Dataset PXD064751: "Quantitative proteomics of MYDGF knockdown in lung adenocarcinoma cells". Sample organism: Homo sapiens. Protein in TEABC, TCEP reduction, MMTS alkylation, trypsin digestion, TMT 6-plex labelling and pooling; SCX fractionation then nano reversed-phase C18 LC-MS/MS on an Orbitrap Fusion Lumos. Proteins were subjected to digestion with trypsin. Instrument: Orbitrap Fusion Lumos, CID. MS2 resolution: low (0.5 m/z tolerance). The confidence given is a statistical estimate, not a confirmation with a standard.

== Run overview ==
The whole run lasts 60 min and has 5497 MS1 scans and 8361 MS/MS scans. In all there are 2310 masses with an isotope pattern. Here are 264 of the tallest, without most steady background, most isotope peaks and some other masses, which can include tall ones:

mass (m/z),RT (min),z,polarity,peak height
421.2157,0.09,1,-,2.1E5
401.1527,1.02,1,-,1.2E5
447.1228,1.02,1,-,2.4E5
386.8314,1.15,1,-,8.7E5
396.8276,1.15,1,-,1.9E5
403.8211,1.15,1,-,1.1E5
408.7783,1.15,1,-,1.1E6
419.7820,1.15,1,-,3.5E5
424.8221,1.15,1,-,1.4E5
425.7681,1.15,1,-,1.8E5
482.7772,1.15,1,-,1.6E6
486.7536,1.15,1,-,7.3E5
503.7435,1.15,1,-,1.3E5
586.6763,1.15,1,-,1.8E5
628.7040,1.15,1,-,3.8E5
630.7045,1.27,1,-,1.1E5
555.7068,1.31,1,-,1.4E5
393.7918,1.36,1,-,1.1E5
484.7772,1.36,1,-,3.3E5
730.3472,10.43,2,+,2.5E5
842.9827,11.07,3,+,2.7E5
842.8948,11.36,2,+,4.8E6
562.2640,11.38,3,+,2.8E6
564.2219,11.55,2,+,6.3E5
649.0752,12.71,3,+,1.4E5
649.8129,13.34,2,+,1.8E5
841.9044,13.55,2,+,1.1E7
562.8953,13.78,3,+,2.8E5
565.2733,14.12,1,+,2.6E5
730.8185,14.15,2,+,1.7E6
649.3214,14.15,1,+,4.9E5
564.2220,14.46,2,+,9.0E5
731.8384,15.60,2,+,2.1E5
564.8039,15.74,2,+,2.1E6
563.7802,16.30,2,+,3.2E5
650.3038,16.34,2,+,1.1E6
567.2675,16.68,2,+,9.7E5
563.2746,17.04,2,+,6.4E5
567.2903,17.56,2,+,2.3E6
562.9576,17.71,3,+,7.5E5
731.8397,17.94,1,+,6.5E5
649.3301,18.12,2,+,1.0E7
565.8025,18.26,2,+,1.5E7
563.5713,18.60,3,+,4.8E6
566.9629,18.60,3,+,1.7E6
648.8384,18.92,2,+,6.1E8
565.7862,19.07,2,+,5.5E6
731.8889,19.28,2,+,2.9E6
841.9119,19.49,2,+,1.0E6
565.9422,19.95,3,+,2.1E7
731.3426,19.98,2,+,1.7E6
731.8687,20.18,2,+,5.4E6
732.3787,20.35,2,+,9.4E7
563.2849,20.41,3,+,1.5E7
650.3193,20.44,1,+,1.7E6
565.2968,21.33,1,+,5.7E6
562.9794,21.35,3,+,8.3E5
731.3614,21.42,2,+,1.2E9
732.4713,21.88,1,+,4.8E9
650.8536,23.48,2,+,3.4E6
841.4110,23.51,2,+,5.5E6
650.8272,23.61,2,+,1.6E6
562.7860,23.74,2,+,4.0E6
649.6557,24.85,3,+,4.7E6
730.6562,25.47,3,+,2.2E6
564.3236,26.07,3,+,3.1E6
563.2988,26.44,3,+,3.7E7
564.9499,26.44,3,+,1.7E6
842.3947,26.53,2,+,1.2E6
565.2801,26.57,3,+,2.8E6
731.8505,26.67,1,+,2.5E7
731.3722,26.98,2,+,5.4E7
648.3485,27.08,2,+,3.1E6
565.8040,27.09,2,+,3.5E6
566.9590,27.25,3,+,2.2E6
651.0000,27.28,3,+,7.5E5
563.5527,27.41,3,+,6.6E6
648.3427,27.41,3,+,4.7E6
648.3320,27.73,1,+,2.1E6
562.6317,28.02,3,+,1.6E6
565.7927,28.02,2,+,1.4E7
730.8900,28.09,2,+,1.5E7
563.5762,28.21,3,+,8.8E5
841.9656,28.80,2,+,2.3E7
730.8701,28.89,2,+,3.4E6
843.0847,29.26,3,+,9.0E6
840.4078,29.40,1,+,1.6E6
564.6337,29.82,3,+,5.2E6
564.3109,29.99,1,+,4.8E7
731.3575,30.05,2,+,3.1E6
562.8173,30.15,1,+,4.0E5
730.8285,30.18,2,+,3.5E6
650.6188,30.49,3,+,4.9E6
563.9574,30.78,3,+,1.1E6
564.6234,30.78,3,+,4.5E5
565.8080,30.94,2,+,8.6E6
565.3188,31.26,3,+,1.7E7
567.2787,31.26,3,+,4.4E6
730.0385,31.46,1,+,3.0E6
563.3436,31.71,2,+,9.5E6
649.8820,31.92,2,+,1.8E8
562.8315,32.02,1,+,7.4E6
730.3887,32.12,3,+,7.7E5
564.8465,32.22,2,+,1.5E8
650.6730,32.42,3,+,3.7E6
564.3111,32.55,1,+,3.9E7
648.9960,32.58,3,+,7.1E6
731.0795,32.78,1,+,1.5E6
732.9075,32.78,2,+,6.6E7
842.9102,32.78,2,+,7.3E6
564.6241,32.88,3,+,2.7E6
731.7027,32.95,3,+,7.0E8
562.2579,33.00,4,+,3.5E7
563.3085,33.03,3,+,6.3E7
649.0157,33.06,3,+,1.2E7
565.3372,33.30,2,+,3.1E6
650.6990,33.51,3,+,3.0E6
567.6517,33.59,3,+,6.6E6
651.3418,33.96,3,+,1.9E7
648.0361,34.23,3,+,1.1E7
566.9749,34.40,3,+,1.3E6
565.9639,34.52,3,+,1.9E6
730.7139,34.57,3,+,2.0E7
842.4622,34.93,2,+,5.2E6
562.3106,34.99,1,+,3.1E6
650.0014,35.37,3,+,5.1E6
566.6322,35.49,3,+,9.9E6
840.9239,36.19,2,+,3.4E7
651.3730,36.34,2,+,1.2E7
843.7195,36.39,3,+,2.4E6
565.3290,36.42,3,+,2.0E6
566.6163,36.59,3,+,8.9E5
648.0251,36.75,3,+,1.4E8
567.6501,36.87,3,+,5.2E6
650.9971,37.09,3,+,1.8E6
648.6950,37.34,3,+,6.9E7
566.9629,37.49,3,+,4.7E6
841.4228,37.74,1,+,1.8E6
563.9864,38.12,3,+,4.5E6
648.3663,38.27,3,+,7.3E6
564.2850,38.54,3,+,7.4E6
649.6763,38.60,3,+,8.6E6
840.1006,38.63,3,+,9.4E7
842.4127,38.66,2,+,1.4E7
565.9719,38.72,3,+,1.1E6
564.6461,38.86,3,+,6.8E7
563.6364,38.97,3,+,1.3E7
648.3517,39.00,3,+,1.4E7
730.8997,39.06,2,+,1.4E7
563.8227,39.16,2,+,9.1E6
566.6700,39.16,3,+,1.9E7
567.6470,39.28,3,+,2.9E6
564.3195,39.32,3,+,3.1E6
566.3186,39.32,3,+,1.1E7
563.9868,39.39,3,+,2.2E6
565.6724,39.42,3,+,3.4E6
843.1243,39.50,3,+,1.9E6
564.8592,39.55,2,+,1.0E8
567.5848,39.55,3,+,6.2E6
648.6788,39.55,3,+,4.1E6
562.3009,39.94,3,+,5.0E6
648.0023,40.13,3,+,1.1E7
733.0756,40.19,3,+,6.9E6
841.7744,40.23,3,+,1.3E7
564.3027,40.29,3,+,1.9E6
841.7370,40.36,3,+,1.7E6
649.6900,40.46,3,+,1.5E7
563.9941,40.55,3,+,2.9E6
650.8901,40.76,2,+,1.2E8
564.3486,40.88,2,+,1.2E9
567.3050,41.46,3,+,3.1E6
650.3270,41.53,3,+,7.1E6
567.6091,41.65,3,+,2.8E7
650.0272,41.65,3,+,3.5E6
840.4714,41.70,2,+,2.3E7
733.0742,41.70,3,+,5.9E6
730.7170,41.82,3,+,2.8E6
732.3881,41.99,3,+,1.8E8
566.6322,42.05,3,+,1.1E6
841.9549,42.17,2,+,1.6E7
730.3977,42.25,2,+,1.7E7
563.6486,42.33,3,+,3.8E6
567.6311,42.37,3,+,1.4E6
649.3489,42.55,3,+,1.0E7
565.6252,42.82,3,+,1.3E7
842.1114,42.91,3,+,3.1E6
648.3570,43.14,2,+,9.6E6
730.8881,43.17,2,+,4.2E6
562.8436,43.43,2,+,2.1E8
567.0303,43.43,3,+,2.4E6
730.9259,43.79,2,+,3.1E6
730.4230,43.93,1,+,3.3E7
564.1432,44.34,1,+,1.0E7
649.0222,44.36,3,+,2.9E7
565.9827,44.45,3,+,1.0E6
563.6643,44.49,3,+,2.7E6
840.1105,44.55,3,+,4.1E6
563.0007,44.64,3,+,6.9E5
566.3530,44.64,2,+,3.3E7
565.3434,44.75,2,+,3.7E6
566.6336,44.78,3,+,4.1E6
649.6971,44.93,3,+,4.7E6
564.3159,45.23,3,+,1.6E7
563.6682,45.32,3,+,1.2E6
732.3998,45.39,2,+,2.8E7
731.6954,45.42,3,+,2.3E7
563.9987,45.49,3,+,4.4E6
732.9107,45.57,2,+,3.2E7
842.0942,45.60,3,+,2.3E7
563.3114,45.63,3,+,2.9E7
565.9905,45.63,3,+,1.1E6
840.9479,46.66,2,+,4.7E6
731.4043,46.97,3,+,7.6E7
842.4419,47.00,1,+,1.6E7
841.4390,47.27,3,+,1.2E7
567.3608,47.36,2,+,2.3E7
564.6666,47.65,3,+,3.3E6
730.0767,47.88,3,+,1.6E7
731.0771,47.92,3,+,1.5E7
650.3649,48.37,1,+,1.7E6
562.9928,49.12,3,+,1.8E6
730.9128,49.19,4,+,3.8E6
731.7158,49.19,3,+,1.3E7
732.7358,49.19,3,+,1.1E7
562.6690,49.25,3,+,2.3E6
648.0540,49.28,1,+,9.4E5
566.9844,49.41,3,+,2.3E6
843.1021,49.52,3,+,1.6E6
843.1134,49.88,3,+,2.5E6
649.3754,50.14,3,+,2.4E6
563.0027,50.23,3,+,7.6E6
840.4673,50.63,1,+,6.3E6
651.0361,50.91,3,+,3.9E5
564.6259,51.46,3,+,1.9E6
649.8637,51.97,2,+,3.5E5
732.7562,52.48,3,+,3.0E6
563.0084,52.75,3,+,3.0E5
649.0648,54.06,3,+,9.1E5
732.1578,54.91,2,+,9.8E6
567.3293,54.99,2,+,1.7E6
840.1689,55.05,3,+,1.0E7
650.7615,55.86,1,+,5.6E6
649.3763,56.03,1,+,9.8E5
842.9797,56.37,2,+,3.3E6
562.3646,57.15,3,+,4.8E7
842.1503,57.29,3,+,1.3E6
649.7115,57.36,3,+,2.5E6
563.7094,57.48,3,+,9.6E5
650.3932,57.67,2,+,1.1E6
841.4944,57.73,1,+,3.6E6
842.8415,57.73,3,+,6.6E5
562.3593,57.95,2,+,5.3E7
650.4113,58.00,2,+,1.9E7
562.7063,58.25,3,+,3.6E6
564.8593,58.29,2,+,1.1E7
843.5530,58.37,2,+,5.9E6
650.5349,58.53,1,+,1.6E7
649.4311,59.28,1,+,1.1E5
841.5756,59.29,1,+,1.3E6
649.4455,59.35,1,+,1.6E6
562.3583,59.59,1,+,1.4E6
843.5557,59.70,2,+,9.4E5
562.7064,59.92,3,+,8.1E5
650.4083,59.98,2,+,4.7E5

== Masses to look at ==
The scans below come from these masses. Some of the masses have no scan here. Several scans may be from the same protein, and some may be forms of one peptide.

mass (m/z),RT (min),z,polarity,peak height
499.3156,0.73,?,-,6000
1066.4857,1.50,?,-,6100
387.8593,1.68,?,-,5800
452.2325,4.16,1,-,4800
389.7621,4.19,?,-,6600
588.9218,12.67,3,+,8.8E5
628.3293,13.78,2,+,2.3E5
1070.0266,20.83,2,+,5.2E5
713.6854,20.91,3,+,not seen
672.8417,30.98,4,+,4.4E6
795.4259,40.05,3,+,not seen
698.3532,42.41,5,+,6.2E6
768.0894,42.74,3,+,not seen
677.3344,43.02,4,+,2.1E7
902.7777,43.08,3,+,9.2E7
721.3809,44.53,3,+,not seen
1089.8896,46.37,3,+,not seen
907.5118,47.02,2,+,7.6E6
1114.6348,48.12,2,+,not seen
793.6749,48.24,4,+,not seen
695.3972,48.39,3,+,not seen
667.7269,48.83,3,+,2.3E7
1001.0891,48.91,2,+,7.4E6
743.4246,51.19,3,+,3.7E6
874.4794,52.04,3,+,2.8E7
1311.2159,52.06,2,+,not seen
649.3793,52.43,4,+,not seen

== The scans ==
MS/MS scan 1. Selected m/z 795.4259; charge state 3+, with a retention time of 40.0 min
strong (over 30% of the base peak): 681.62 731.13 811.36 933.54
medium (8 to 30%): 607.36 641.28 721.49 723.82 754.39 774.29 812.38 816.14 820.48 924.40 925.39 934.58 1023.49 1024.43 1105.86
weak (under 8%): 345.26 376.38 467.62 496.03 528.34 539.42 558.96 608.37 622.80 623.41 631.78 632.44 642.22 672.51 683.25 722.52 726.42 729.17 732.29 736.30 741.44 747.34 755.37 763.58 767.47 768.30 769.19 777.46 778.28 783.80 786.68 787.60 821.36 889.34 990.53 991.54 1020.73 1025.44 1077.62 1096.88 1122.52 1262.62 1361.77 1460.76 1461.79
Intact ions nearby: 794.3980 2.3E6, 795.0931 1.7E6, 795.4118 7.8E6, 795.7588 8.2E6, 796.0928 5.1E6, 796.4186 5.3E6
What it could be:
  (tmt)-TYNIVLGSGQVVLGM(ox)DM(ox)GLR (confidence 99%)
Peak labels: 345.26 -> y3, 607.36 -> y5, 672.51 -> b11-H2O²⁺, 681.62 -> b11²⁺, 721.49 -> b4, 726.42 -> y14²⁺, 731.13 -> b12²⁺, 736.30 -> y6-H2O, 754.39 -> y6, 755.37 -> y6 iso1, 774.29 -> y15-NH3²⁺ or y15-H2O²⁺, 787.60 -> b13²⁺, 811.36 -> y7, 812.38 -> y7 iso1, 816.14 -> b14²⁺, 820.48 -> b5, 821.36 -> b5 iso1, 924.40 -> y8, 925.39 -> y8 iso1, 933.54 -> b6, 934.58 -> b6 iso1, 990.53 -> b7, 991.54 -> b7 iso1, 1023.49 -> y9, 1024.43 -> y9 iso1, 1077.62 -> b8, 1105.86 -> b19²⁺, 1122.52 -> y10, 1262.62 -> b10, 1361.77 -> b11, 1460.76 -> b12, 1461.79 -> b12 iso1

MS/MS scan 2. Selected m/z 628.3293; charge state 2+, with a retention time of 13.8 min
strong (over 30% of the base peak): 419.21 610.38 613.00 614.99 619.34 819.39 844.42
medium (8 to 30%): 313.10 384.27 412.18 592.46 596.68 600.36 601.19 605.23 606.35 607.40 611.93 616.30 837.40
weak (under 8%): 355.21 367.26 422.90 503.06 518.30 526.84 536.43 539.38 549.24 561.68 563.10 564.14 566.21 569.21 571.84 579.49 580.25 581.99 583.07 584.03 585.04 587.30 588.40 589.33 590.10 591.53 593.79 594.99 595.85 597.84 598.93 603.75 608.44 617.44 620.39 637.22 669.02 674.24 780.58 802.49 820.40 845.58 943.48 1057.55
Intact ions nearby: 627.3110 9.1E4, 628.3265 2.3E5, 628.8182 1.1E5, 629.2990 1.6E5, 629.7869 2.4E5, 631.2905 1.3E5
What it could be: no peptide assigned

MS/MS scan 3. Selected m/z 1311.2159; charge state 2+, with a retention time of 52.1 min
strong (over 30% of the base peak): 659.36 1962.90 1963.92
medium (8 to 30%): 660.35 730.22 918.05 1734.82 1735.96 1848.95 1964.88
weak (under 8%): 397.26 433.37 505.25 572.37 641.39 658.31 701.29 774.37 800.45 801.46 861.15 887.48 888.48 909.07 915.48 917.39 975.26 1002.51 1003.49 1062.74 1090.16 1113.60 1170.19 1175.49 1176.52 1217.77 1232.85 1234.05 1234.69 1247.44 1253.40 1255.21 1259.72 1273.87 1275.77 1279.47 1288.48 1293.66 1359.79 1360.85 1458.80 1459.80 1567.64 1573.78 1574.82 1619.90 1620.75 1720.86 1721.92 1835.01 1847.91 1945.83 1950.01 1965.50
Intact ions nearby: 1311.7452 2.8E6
What it could be:
  (ac)-AGILFEDIFDVK(tmt)DIDPEGK(tmt) (confidence 99%)
Peak labels: 397.26 -> b4, 433.37 -> y2, 641.39 -> y4-H2O, 659.36 -> y4, 660.35 -> y4 iso1, 730.22 -> y9²⁺, 774.37 -> y5, 861.15 -> y11²⁺, 887.48 -> y6, 975.26 -> y13²⁺, 1002.51 -> y7, 1003.49 -> y7 iso1, 1234.69 -> a11, 1359.79 -> y8, 1360.85 -> y8 iso1, 1458.80 -> y9, 1459.80 -> y9 iso1, 1573.78 -> y10, 1619.90 -> b12, 1720.86 -> y11, 1734.82 -> b13, 1735.96 -> b13 iso1, 1847.91 -> b14, 1962.90 -> b15

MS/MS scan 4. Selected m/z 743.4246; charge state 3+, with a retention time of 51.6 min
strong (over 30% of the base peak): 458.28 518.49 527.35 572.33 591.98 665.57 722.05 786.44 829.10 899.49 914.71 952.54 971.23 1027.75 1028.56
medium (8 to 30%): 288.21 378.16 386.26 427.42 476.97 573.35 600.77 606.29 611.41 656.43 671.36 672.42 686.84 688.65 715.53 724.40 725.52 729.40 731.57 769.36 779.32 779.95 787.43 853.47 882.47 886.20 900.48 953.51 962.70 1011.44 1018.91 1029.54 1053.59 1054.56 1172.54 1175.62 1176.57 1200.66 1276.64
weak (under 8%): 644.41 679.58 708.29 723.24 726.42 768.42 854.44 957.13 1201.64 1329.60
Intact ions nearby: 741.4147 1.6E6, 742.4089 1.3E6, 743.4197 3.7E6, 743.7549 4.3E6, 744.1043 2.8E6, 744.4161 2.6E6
What it could be:
  (tmt)-GVPQIEVTFEIDVNGILR (confidence 99%)
Peak labels: 288.21 -> y2, 386.26 -> b2, 427.42 -> b6²⁺, 458.28 -> y4, 527.35 -> b8²⁺, 572.33 -> y5, 573.35 -> y5 iso1, 591.98 -> b9-H2O²⁺, 600.77 -> b9²⁺, 611.41 -> b4, 656.43 -> b10-H2O²⁺, 665.57 -> b10²⁺, 671.36 -> y6, 679.58 -> y12-H2O²⁺, 688.65 -> y12²⁺, 722.05 -> b11²⁺, 724.40 -> b5, 768.42 -> y7-H2O, 769.36 -> y7-NH3, 779.32 -> b12²⁺, 786.44 -> y7, 787.43 -> y7 iso1, 829.10 -> b13²⁺, 853.47 -> b6, 854.44 -> b6 iso1, 882.47 -> y8-NH3, 886.20 -> b14²⁺, 899.49 -> y8, 900.48 -> y8 iso1, 914.71 -> b15²⁺, 952.54 -> b7, 953.51 -> b7 iso1, 971.23 -> b16²⁺, 1027.75 -> b17²⁺, 1053.59 -> b8, 1054.56 -> b8 iso1, 1175.62 -> y10, 1176.57 -> y10 iso1, 1200.66 -> b9, 1201.64 -> b9 iso1, 1276.64 -> y11, 1329.60 -> b10

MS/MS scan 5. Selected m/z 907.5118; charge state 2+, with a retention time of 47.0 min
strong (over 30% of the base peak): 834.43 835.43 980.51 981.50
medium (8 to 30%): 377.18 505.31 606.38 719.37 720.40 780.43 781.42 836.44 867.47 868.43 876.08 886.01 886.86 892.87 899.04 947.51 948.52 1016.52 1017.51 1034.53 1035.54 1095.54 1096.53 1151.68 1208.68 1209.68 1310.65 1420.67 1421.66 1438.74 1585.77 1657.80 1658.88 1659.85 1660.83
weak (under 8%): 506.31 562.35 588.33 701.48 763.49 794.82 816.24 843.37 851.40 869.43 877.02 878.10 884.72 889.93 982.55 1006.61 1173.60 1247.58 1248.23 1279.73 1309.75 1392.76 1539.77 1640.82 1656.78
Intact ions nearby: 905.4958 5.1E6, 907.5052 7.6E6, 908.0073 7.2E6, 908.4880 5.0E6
What it could be:
  (tmt)-FQTIDLSPFLFTR (confidence 99%)
Peak labels: 377.18 -> b1, 505.31 -> b2, 506.31 -> b2 iso1, 588.33 -> b3-H2O, 606.38 -> b3, 701.48 -> b4-H2O, 719.37 -> b4, 763.49 -> y6-NH3, 780.43 -> y6, 834.43 -> b5, 867.47 -> y7, 947.51 -> b6, 980.51 -> y8, 1006.61 -> a7, 1016.52 -> b7-H2O, 1034.53 -> b7, 1095.54 -> y9, 1208.68 -> y10, 1309.75 -> y11, 1420.67 -> y12-NH3

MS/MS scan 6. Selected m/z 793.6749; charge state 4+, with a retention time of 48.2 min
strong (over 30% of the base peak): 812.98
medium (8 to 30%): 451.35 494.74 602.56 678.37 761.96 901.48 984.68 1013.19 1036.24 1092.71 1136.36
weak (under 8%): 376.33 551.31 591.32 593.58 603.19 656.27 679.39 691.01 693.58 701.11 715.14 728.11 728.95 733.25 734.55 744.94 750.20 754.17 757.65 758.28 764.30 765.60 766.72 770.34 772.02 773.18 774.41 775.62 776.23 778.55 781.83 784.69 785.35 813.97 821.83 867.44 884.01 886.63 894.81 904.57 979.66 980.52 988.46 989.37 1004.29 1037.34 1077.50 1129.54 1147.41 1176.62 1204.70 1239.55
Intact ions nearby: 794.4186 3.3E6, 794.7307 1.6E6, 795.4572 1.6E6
What it could be:
  (tmt)-FTLSPEDQGPLDIEWLISPADNQK(tmt) (confidence 99%)
Peak labels: 376.33 -> y1, 451.35 -> y6²⁺, 494.74 -> y7²⁺, 591.32 -> b3, 678.37 -> b4, 679.39 -> b4 iso1, 733.25 -> y4, 812.98 -> b13-H2O²⁺ or y12-H2O²⁺, 901.48 -> y6, 904.57 -> b6, 984.68 -> y15²⁺, 988.46 -> y7, 989.37 -> y7 iso1, 1013.19 -> y16²⁺, 1036.24 -> b16²⁺, 1092.71 -> b17²⁺, 1129.54 -> b8-H2O, 1136.36 -> b18²⁺, 1204.70 -> b9

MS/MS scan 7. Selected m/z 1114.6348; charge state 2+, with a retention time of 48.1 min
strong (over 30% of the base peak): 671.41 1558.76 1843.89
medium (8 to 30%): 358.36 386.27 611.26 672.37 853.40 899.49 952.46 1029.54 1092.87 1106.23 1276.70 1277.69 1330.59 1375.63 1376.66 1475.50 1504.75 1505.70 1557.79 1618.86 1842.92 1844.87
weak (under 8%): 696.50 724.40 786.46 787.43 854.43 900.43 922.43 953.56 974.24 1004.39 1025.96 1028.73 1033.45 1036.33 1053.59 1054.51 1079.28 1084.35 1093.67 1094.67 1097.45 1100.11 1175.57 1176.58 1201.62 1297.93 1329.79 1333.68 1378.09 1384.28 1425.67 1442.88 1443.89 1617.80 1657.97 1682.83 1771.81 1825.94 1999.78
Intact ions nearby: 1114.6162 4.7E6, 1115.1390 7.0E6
The same neutral mass as scan 4, at another charge, but 3 min earlier. Recurring here: scan 4's b7, b8, b10, y6, y7, y8, y10 and y11.
What it could be:
  (tmt)-GVPQIEVTFEIDVNGILR (confidence 99%)
Peak labels: 358.36 -> a2, 386.27 -> b2, 611.26 -> b4, 671.41 -> y6, 696.50 -> a5, 724.40 -> b5, 786.46 -> y7, 853.40 -> b6, 854.43 -> b6 iso1, 899.49 -> y8, 900.43 -> y8 iso1, 952.46 -> b7, 953.56 -> b7 iso1, 1053.59 -> b8, 1054.51 -> b8 iso1, 1175.57 -> y10, 1276.70 -> y11, 1329.79 -> b10, 1375.63 -> y12, 1425.67 -> b11-NH3, 1442.88 -> b11, 1443.89 -> b11 iso1, 1504.75 -> y13, 1557.79 -> b12, 1617.80 -> y14, 1825.94 -> y16-NH3, 1842.92 -> y16

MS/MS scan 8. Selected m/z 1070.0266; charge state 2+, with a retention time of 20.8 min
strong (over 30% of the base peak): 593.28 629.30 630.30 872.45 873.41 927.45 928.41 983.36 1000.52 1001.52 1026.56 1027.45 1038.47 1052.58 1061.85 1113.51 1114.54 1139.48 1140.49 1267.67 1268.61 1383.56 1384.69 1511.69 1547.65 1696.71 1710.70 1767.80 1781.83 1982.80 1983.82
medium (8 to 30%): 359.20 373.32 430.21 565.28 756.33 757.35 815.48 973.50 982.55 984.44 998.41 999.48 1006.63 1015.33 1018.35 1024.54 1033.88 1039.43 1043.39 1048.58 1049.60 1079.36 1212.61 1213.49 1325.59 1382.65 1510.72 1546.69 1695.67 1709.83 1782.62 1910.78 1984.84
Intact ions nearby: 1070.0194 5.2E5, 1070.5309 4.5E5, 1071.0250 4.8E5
What it could be:
  (tmt)-EAYM(diox)GNVLQGGEGQAPTR (confidence 90%)
Peak labels: 359.20 -> b1, 373.32 -> y3, 430.21 -> b2, 565.28 -> a3, 593.28 -> b3, 629.30 -> y6, 630.30 -> y6 iso1, 756.33 -> b4, 757.35 -> b4 iso1, 815.48 -> y8, 872.45 -> y9, 873.41 -> y9 iso1, 927.45 -> b6, 982.55 -> y10-H2O, 998.41 -> a7, 1000.52 -> y10, 1026.56 -> b7, 1061.85 -> precursor-NH3²⁺, 1113.51 -> y11, 1139.48 -> b8, 1212.61 -> y12, 1267.67 -> b9, 1383.56 -> y14, 1510.72 -> b12, 1546.69 -> y15, 1695.67 -> b14, 1709.83 -> y16

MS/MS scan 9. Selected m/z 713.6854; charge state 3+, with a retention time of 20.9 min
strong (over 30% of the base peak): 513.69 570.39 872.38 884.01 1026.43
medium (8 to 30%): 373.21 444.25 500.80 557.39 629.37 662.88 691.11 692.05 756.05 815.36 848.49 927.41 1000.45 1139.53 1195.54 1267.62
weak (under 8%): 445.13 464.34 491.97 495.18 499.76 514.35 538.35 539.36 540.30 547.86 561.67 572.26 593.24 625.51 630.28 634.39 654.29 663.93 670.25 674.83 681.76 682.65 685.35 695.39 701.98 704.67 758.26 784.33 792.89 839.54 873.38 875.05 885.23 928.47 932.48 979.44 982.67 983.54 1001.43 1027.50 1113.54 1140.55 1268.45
What it could be: unidentified

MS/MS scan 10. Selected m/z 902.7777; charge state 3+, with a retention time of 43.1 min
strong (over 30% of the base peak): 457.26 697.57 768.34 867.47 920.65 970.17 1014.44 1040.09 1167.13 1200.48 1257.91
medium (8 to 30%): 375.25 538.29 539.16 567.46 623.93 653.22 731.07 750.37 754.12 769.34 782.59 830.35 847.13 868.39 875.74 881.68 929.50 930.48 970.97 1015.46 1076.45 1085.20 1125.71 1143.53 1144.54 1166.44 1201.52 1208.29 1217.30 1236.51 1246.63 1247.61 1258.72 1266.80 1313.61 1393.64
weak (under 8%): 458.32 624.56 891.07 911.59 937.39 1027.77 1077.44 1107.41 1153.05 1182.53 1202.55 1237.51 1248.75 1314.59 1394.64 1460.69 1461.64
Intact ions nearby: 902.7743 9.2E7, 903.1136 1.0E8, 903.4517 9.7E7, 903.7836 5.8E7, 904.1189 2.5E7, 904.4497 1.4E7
What it could be:
  (tmt)-AGVPM(diox)EVMGLM(ox)LGEFVDDYTVR (confidence 70%)
  (tmt)-AGVPMEVM(diox)GLM(ox)LGEFVDDYTVR (confidence 20%)
Localization is not certain.
Peak labels for the leading candidate: 375.25 -> y3, 457.26 -> b3, 458.32 -> b3 iso1, 538.29 -> y4, 567.46 -> b9²⁺, 623.93 -> b10²⁺, 653.22 -> y5, 697.57 -> b11²⁺, 731.07 -> y12²⁺, 750.37 -> y6-H2O, 754.12 -> b12²⁺, 768.34 -> y6, 769.34 -> y6 iso1, 782.59 -> b13²⁺, 847.13 -> b14²⁺, 867.47 -> y7, 868.39 -> y7 iso1, 881.68 -> y15²⁺, 911.59 -> b15-H2O²⁺, 920.65 -> b15²⁺, 970.17 -> b16²⁺, 1014.44 -> y8, 1015.46 -> y8 iso1, 1027.77 -> b17²⁺, 1085.20 -> b18²⁺, 1125.71 -> y19²⁺, 1143.53 -> y9, 1144.54 -> y9 iso1, 1182.53 -> y10-H2O, 1200.48 -> y10, 1201.52 -> y10 iso1, 1208.29 -> b20-H2O²⁺, 1217.30 -> b20²⁺, 1246.63 -> b10, 1247.61 -> b10 iso1, 1257.91 -> b21-H2O²⁺, 1266.80 -> b21²⁺, 1313.61 -> y11, 1314.59 -> y11 iso1, 1393.64 -> b11, 1394.64 -> b11 iso1, 1460.69 -> y12, 1461.64 -> y12 iso1

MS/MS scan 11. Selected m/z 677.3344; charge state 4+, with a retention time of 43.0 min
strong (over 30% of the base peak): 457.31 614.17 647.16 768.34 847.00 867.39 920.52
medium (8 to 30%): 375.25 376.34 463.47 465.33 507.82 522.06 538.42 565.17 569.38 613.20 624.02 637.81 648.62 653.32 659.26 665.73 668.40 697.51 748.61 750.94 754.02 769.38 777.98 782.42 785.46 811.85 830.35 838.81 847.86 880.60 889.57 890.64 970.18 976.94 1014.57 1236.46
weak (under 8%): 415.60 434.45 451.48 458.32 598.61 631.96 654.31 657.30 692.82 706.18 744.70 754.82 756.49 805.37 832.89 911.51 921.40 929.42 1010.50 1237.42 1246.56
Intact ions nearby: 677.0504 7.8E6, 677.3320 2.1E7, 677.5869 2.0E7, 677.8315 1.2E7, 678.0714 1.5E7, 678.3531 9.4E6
What it could be:
  (tmt)-AGVPM(ox)EVM(diox)GLMLGEFVDDYTVR (confidence 35%)
Peak labels: 375.25 -> y3, 434.45 -> y7²⁺, 457.31 -> b3, 458.32 -> b3 iso1, 507.82 -> y8²⁺, 538.42 -> y4, 653.32 -> y5, 654.31 -> y5 iso1, 657.30 -> y11²⁺, 697.51 -> b11²⁺, 754.02 -> b12²⁺, 768.34 -> y6, 769.38 -> y6 iso1, 782.42 -> b13²⁺, 830.35 -> b6, 847.00 -> b14²⁺, 867.39 -> y7, 880.60 -> y15-H2O²⁺, 889.57 -> y15²⁺, 920.52 -> b15²⁺, 929.42 -> b7, 970.18 -> b16²⁺, 1014.57 -> y8

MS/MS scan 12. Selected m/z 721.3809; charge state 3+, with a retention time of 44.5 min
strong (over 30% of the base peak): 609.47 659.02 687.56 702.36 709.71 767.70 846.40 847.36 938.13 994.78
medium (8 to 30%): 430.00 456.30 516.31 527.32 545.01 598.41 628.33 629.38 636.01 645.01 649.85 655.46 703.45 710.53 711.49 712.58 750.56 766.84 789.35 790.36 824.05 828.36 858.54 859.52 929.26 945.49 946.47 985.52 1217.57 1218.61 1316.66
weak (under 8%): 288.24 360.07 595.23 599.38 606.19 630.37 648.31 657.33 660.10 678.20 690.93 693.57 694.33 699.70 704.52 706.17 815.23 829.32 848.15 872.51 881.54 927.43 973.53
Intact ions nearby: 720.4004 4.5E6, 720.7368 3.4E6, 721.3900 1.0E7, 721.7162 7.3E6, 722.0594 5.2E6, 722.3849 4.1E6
What it could be:
  (tmt)-LLAALM(ox)DDEVGSGEDLLR (confidence 99%)
Peak labels: 288.24 -> y2, 430.00 -> b6²⁺, 456.30 -> b2, 516.31 -> y4, 527.32 -> b3, 545.01 -> b8²⁺, 595.23 -> y11²⁺, 598.41 -> b4, 599.38 -> b4 iso1, 609.47 -> b9²⁺, 628.33 -> y5-NH3, 649.85 -> b10-H2O²⁺, 659.02 -> b10²⁺, 687.56 -> b11²⁺, 693.57 -> b5-H2O, 702.36 -> y6, 703.45 -> y6 iso1, 711.49 -> b5, 750.56 -> b13-H2O²⁺, 789.35 -> y7, 824.05 -> b14²⁺, 828.36 -> y8-H2O, 829.32 -> y8-H2O iso1, 846.40 -> y8, 847.36 -> y8 iso1, 858.54 -> b6, 859.52 -> b6 iso1, 872.51 -> b15-H2O²⁺, 881.54 -> b15²⁺, 927.43 -> y9-H2O, 938.13 -> b16²⁺, 945.49 -> y9, 973.53 -> b7, 985.52 -> b17-H2O²⁺, 994.78 -> b17²⁺, 1217.57 -> b9, 1218.61 -> b9 iso1, 1316.66 -> b10

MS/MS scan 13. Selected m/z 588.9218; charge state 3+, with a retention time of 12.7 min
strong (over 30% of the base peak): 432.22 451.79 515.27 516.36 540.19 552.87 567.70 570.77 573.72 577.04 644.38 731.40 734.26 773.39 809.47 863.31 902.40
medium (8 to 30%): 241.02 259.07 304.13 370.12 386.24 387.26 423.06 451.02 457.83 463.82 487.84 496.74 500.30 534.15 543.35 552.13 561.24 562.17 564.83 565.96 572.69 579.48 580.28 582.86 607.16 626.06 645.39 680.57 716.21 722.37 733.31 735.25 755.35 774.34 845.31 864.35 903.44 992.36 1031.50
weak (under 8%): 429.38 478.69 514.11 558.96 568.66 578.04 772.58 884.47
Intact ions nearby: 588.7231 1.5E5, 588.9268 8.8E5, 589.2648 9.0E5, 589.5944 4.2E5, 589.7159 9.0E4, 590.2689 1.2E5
What it could be:
  (tmt)-GVEEEEED(-h2o)GEM(ox)RE (confidence 75%)
  (tmt)-GVEEEEEDGE(-h2o)M(ox)RE (confidence 15%)
Localization is not certain.
Peak labels for the leading candidate: 304.13 -> y2, 386.24 -> b2, 432.22 -> y7²⁺, 451.79 -> b6²⁺, 496.74 -> y8²⁺, 515.27 -> b3, 516.36 -> b7²⁺, 561.24 -> y9²⁺, 564.83 -> b8²⁺, 580.28 -> y4, 582.86 -> precursor-H2O³⁺, 626.06 -> y10²⁺, 644.38 -> b4, 645.39 -> b4 iso1, 716.21 -> y6-H2O, 722.37 -> b11-H2O²⁺, 731.40 -> b11²⁺, 734.26 -> y6, 735.25 -> y6 iso1, 755.35 -> b5-H2O, 773.39 -> b5, 774.34 -> b5 iso1, 809.47 -> b12²⁺, 845.31 -> y7-H2O, 863.31 -> y7, 864.35 -> y7 iso1, 884.47 -> b6-H2O, 902.40 -> b6, 903.44 -> b6 iso1, 992.36 -> y8, 1031.50 -> b7

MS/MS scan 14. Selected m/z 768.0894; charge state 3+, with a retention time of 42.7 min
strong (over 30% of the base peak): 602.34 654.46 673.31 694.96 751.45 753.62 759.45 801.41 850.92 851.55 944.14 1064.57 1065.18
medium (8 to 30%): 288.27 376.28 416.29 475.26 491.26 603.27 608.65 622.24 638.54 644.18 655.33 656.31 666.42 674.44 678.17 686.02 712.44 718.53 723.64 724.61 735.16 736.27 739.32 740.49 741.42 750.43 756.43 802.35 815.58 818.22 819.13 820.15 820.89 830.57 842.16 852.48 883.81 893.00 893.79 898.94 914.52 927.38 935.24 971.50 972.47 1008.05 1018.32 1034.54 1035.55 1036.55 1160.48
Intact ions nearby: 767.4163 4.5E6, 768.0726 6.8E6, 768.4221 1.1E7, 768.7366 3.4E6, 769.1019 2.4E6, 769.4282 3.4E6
What it could be:
  (tmt)-VVLLSQEM(ox)DAGLQAWQLR (confidence 99%)
Peak labels: 288.27 -> y2, 416.29 -> y3, 602.34 -> y4, 603.27 -> y4 iso1, 654.46 -> b4, 666.42 -> b10²⁺, 673.31 -> y5, 674.44 -> y5 iso1, 686.02 -> b11-H2O²⁺, 694.96 -> b11²⁺, 751.45 -> b12²⁺, 801.41 -> y6, 802.35 -> y6 iso1, 815.58 -> b13²⁺, 850.92 -> b14²⁺, 914.52 -> y7, 944.14 -> b15²⁺, 971.50 -> y8, 972.47 -> y8 iso1, 1008.05 -> b16²⁺, 1064.57 -> b17²⁺

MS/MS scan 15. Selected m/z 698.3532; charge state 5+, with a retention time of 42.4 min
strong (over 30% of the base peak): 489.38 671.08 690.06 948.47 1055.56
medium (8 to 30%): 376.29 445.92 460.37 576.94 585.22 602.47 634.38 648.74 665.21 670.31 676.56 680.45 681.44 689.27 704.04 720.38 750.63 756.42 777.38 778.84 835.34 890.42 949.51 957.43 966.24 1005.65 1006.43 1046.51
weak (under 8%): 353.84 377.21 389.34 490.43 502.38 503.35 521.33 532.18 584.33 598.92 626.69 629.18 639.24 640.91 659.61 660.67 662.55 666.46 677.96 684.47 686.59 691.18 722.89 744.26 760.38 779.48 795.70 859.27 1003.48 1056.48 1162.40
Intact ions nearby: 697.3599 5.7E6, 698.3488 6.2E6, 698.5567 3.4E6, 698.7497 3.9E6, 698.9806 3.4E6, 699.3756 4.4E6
What it could be:
  (tmt)-TM(ox)LEDLGM(ox)DDEGDDDPVPLPNVNAAILK(tmt) (confidence 90%)
Peak labels: 376.29 -> y1, 377.21 -> y1 iso1, 489.38 -> y2, 490.43 -> y2 iso1, 576.94 -> b8²⁺, 602.47 -> y3, 690.06 -> y11²⁺, 720.38 -> b4, 756.42 -> b11²⁺, 835.34 -> b5, 948.47 -> b6, 949.51 -> b6 iso1, 957.43 -> b15²⁺, 1005.65 -> b7 or b16²⁺, 1046.51 -> b17-H2O²⁺, 1055.56 -> b17²⁺

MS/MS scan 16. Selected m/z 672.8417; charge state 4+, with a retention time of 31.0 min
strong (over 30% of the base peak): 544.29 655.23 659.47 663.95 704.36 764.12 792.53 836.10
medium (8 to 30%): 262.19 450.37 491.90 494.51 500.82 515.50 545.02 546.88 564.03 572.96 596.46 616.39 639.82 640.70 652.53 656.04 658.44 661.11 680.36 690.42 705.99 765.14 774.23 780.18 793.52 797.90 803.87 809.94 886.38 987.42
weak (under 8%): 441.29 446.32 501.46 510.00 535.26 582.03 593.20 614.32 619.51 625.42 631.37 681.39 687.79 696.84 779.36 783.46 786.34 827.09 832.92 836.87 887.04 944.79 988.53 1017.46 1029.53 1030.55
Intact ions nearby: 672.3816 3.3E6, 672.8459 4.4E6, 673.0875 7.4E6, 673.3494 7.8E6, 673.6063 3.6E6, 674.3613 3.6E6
What it could be:
  (tmt)-ATLVESSTSGFTPGGGGSSVSM(ox)IASR (confidence 99%)
Peak labels: 262.19 -> y2, 446.32 -> y4, 515.50 -> b3, 593.20 -> y5, 596.46 -> b4-H2O, 614.32 -> b4, 639.82 -> y14²⁺, 680.36 -> y6, 681.39 -> y6 iso1, 690.42 -> y15²⁺, 764.12 -> y16²⁺, 779.36 -> y7, 792.53 -> y17²⁺, 836.10 -> y18²⁺, 886.38 -> y19²⁺

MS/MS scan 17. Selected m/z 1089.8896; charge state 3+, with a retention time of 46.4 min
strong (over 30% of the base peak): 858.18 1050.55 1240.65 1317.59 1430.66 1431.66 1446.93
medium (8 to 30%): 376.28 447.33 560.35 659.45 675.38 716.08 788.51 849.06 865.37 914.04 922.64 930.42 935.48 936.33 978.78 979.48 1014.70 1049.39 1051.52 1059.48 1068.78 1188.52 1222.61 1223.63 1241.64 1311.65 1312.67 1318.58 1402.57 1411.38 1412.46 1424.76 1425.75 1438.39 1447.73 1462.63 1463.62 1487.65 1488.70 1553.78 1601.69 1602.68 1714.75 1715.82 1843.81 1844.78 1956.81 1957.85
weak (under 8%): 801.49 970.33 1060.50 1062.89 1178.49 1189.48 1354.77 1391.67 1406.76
What it could be:
  (tmt)-SLQENEEEEIGNLELAW(kyn)DM(ox)LDLAK(tmt) (confidence 90%)
Peak labels: 376.28 -> y1, 447.33 -> y2, 560.35 -> y3, 659.45 -> b9²⁺ or a4, 675.38 -> y4, 788.51 -> y5, 849.06 -> b13-H2O²⁺, 858.18 -> b13²⁺, 922.64 -> b14²⁺, 930.42 -> b6, 935.48 -> y6, 979.48 -> b15²⁺, 1014.70 -> b16²⁺, 1050.55 -> y7, 1051.52 -> y7 iso1, 1059.48 -> b7, 1060.50 -> b7 iso1, 1188.52 -> b8, 1189.48 -> b8 iso1, 1222.61 -> y8-H2O, 1240.65 -> y8, 1241.64 -> y8 iso1, 1311.65 -> y9, 1312.67 -> y9 iso1, 1317.59 -> b9, 1318.58 -> b9 iso1, 1354.77 -> b21²⁺, 1406.76 -> y10-H2O, 1411.38 -> b22²⁺, 1424.76 -> y10, 1425.75 -> y10 iso1, 1430.66 -> b10, 1431.66 -> b10 iso1, 1446.93 -> b23²⁺, 1487.65 -> b11, 1488.70 -> b11 iso1, 1553.78 -> y11, 1601.69 -> b12, 1602.68 -> b12 iso1, 1714.75 -> b13, 1715.82 -> b13 iso1, 1843.81 -> b14, 1844.78 -> b14 iso1, 1956.81 -> b15, 1957.85 -> b15 iso1

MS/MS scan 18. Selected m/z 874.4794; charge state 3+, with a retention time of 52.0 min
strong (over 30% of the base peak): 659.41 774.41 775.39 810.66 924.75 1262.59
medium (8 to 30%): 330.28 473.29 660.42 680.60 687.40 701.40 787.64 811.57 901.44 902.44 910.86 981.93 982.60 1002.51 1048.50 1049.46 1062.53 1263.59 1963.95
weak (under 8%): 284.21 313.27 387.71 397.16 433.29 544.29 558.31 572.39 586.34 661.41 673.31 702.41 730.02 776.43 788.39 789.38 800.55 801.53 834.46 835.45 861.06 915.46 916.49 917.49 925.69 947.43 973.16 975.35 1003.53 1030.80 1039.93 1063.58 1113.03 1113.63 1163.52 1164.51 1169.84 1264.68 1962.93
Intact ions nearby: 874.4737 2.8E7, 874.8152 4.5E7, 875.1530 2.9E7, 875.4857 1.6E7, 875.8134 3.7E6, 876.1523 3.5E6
The same neutral mass as scan 3, at another charge and at about the same time. Shared peaks include that scan's b4, b15, y2, y4, y5, y7, y9²⁺ and y11²⁺.
What it could be:
  (ac)-AGILFEDIFDVK(tmt)DIDPEGK(tmt) (confidence 99%)
Peak labels: 284.21 -> b3, 330.28 -> y4²⁺, 387.71 -> y5²⁺, 397.16 -> b4, 433.29 -> y2, 659.41 -> y4, 660.42 -> y4 iso1, 673.31 -> b6, 680.60 -> y8²⁺, 730.02 -> y9²⁺, 774.41 -> y5, 775.39 -> y5 iso1, 787.64 -> y10²⁺, 788.39 -> b7, 789.38 -> b7 iso1, 801.53 -> b12-H2O²⁺, 810.66 -> b12²⁺, 861.06 -> y11²⁺, 901.44 -> b8, 902.44 -> b8 iso1, 915.46 -> b14-H2O²⁺, 924.75 -> b14²⁺, 973.16 -> b15-H2O²⁺, 981.93 -> b15²⁺, 1002.51 -> y7, 1003.53 -> y7 iso1, 1048.50 -> b9, 1049.46 -> b9 iso1, 1113.03 -> y15²⁺, 1163.52 -> b10, 1169.84 -> y16²⁺, 1262.59 -> b11, 1263.59 -> b11 iso1, 1962.93 -> b15

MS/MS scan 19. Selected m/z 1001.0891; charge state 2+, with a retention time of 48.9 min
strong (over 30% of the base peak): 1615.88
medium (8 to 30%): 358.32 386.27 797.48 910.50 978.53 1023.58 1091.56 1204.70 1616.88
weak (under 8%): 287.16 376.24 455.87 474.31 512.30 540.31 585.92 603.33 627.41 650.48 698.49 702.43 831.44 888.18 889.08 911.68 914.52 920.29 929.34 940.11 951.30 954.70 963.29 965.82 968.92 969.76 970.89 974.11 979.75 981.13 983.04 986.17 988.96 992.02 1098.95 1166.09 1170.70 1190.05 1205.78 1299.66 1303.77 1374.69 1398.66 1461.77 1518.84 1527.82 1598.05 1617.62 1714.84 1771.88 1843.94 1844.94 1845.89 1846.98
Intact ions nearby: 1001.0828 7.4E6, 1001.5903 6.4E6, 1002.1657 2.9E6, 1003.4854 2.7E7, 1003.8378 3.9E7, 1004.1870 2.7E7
What it could be:
  (tmt)-GVPGSAVLLFEVELVSR (confidence 99%)
Peak labels: 287.16 -> b1, 358.32 -> a2, 386.27 -> b2, 474.31 -> y4, 512.30 -> a4, 540.31 -> b4, 603.33 -> y5, 627.41 -> b5, 698.49 -> b6, 702.43 -> y6, 797.48 -> b7, 831.44 -> y7, 910.50 -> b8, 911.68 -> b8 iso1, 978.53 -> y8, 992.02 -> precursor-H2O²⁺, 1023.58 -> b9, 1091.56 -> y9, 1170.70 -> b10, 1204.70 -> y10, 1205.78 -> y10 iso1, 1299.66 -> b11, 1303.77 -> y11, 1374.69 -> y12, 1398.66 -> b12, 1461.77 -> y13, 1518.84 -> y14, 1527.82 -> b13, 1615.88 -> y15, 1616.88 -> y15 iso1

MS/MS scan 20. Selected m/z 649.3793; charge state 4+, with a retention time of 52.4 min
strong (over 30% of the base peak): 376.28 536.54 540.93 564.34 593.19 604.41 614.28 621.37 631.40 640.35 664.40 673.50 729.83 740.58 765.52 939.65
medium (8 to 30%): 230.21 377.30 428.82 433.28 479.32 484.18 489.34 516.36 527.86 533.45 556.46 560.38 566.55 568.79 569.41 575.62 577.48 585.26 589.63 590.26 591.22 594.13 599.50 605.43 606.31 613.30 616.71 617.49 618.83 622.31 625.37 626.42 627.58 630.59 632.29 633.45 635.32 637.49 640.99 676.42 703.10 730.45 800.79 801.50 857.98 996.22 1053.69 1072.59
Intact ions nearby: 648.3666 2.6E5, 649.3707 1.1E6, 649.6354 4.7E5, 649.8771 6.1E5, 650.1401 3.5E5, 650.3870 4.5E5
What it could be:
  (tmt)-VDQGTLFELILAANYLDIK(tmt) (confidence 90%)
Peak labels: 376.28 -> y1, 377.30 -> y1 iso1, 489.34 -> y2, 533.45 -> y7²⁺, 604.41 -> y3, 605.43 -> y3 iso1, 625.37 -> y9²⁺, 664.40 -> b10-H2O²⁺, 673.50 -> b10²⁺, 729.83 -> b11²⁺, 730.45 -> b5, 765.52 -> b12²⁺, 857.98 -> b14²⁺, 939.65 -> b15²⁺, 996.22 -> b16²⁺, 1053.69 -> b17²⁺

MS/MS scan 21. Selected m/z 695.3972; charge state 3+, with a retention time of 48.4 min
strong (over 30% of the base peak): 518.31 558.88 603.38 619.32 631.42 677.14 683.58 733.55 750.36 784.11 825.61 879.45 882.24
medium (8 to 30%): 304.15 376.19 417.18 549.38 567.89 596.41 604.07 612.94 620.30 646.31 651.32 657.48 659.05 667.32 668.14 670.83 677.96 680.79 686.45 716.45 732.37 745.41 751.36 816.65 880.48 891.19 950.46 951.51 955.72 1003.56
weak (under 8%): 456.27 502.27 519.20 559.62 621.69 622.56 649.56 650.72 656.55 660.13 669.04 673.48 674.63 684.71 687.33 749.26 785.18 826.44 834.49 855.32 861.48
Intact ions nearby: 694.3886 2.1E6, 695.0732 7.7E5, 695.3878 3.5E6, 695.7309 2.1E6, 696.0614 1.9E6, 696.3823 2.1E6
What it could be:
  (tmt)-M(ox)IFIPSSIAFLTTLER (confidence 99%)
Peak labels: 304.15 -> y2, 417.18 -> y3, 518.31 -> y4, 519.20 -> y4 iso1, 558.88 -> b8-H2O²⁺, 567.89 -> b8²⁺, 603.38 -> b9²⁺, 619.32 -> y5, 620.30 -> y5 iso1, 668.14 -> y12²⁺ or b10-H2O²⁺, 677.14 -> b10²⁺, 732.37 -> y6, 733.55 -> b11²⁺, 750.36 -> b4, 751.36 -> b4 iso1, 784.11 -> b12²⁺, 825.61 -> b13-H2O²⁺, 834.49 -> b13²⁺, 861.48 -> y7-H2O, 879.45 -> y7, 880.48 -> y7 iso1, 882.24 -> b14-H2O²⁺, 891.19 -> b14²⁺, 950.46 -> y8, 951.51 -> y8 iso1, 955.72 -> b15²⁺, 1003.56 -> b7-H2O

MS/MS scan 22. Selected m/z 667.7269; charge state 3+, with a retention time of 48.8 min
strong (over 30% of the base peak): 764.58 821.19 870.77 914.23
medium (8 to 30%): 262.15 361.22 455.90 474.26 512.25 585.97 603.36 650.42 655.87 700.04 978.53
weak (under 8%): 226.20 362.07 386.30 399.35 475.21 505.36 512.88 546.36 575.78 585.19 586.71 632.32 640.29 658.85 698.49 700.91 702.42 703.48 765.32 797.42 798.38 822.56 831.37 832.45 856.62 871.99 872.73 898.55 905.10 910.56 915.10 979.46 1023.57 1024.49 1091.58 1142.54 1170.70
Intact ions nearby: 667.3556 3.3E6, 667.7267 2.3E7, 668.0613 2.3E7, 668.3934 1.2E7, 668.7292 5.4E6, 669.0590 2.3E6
The same neutral mass as scan 19, at another charge and at about the same time. The peaks in common include scan 19's b9, b10, y4, y5, y6, y7, y8 and y9.
What it could be:
  (tmt)-GVPGSAVLLFEVELVSR (confidence 99%)
Peak labels: 262.15 -> y2, 361.22 -> y3, 362.07 -> y3 iso1, 386.30 -> b2, 399.35 -> b7²⁺, 455.90 -> b8²⁺, 474.26 -> y4, 475.21 -> y4 iso1, 512.25 -> b9²⁺ or a4, 585.97 -> b10²⁺, 603.36 -> y5, 650.42 -> b11²⁺, 698.49 -> b6, 700.04 -> b12²⁺, 702.42 -> y6, 703.48 -> y6 iso1, 764.58 -> b13²⁺, 797.42 -> b7, 798.38 -> b7 iso1, 821.19 -> b14²⁺, 831.37 -> y7, 832.45 -> y7 iso1, 870.77 -> b15²⁺, 910.56 -> b8, 914.23 -> b16²⁺, 978.53 -> y8, 979.46 -> y8 iso1, 1023.57 -> b9, 1024.49 -> b9 iso1, 1091.58 -> y9, 1170.70 -> b10

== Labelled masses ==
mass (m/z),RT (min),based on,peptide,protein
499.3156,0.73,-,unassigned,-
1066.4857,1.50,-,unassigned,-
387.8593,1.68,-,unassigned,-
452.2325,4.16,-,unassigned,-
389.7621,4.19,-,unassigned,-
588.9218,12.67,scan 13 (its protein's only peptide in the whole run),(tmt)-GVEEEEED(-h2o)GEM(ox)RE (site uncertain),SNRPF (rests on one peptide)
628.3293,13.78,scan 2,unassigned,-
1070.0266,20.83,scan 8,(tmt)-EAYM(diox)GNVLQGGEGQAPTR,ACAT1
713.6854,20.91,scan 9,unassigned,-
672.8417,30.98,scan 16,(tmt)-ATLVESSTSGFTPGGGGSSVSM(ox)IASR,NASP
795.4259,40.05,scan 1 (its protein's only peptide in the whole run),(tmt)-TYNIVLGSGQVVLGM(ox)DM(ox)GLR,FKBP9 (rests on one peptide)
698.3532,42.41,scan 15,(tmt)-TM(ox)LEDLGM(ox)DDEGDDDPVPLPNVNAAILK(tmt),SKP1
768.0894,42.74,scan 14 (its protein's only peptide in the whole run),(tmt)-VVLLSQEM(ox)DAGLQAWQLR,MRPL52 (rests on one peptide)
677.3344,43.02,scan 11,(tmt)-AGVPM(ox)EVM(diox)GLMLGEFVDDYTVR (only a guess),"PSMD14, if the peptide is right"
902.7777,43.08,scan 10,(tmt)-AGVPM(diox)EVMGLM(ox)LGEFVDDYTVR (site uncertain),PSMD14
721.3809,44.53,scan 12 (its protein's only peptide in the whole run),(tmt)-LLAALM(ox)DDEVGSGEDLLR,TLN2 (rests on one peptide)
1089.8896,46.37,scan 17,(tmt)-SLQENEEEEIGNLELAW(kyn)DM(ox)LDLAK(tmt),NASP
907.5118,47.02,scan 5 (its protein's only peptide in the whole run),(tmt)-FQTIDLSPFLFTR,FOXRED1 (rests on one peptide)
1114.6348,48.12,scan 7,(tmt)-GVPQIEVTFEIDVNGILR,HSPA5
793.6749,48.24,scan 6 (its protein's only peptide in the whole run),(tmt)-FTLSPEDQGPLDIEWLISPADNQK(tmt),CXADR (rests on one peptide)
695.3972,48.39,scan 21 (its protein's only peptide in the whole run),(tmt)-M(ox)IFIPSSIAFLTTLER,HSD17B11 (rests on one peptide)
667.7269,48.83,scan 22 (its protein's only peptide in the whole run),(tmt)-GVPGSAVLLFEVELVSR,FKBP10 (rests on one peptide)
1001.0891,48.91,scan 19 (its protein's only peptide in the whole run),(tmt)-GVPGSAVLLFEVELVSR,FKBP10 (rests on one peptide)
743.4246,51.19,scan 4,(tmt)-GVPQIEVTFEIDVNGILR,HSPA5
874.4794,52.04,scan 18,(ac)-AGILFEDIFDVK(tmt)DIDPEGK(tmt),POLR2H
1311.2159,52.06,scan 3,(ac)-AGILFEDIFDVK(tmt)DIDPEGK(tmt),POLR2H
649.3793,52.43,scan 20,(tmt)-VDQGTLFELILAANYLDIK(tmt),SKP1

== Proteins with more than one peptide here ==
- Scans 15 and 20: 2 peptides of S-phase kinase-associated protein 1 (SKP1, P63208). These scans cover residues 29-56 and 95-113 of its 163 residues.
- Scans 16 and 17: 2 peptides of Nuclear autoantigenic sperm protein (NASP, P49321). These scans cover residues 503-526 and 672-697 of its 788 residues.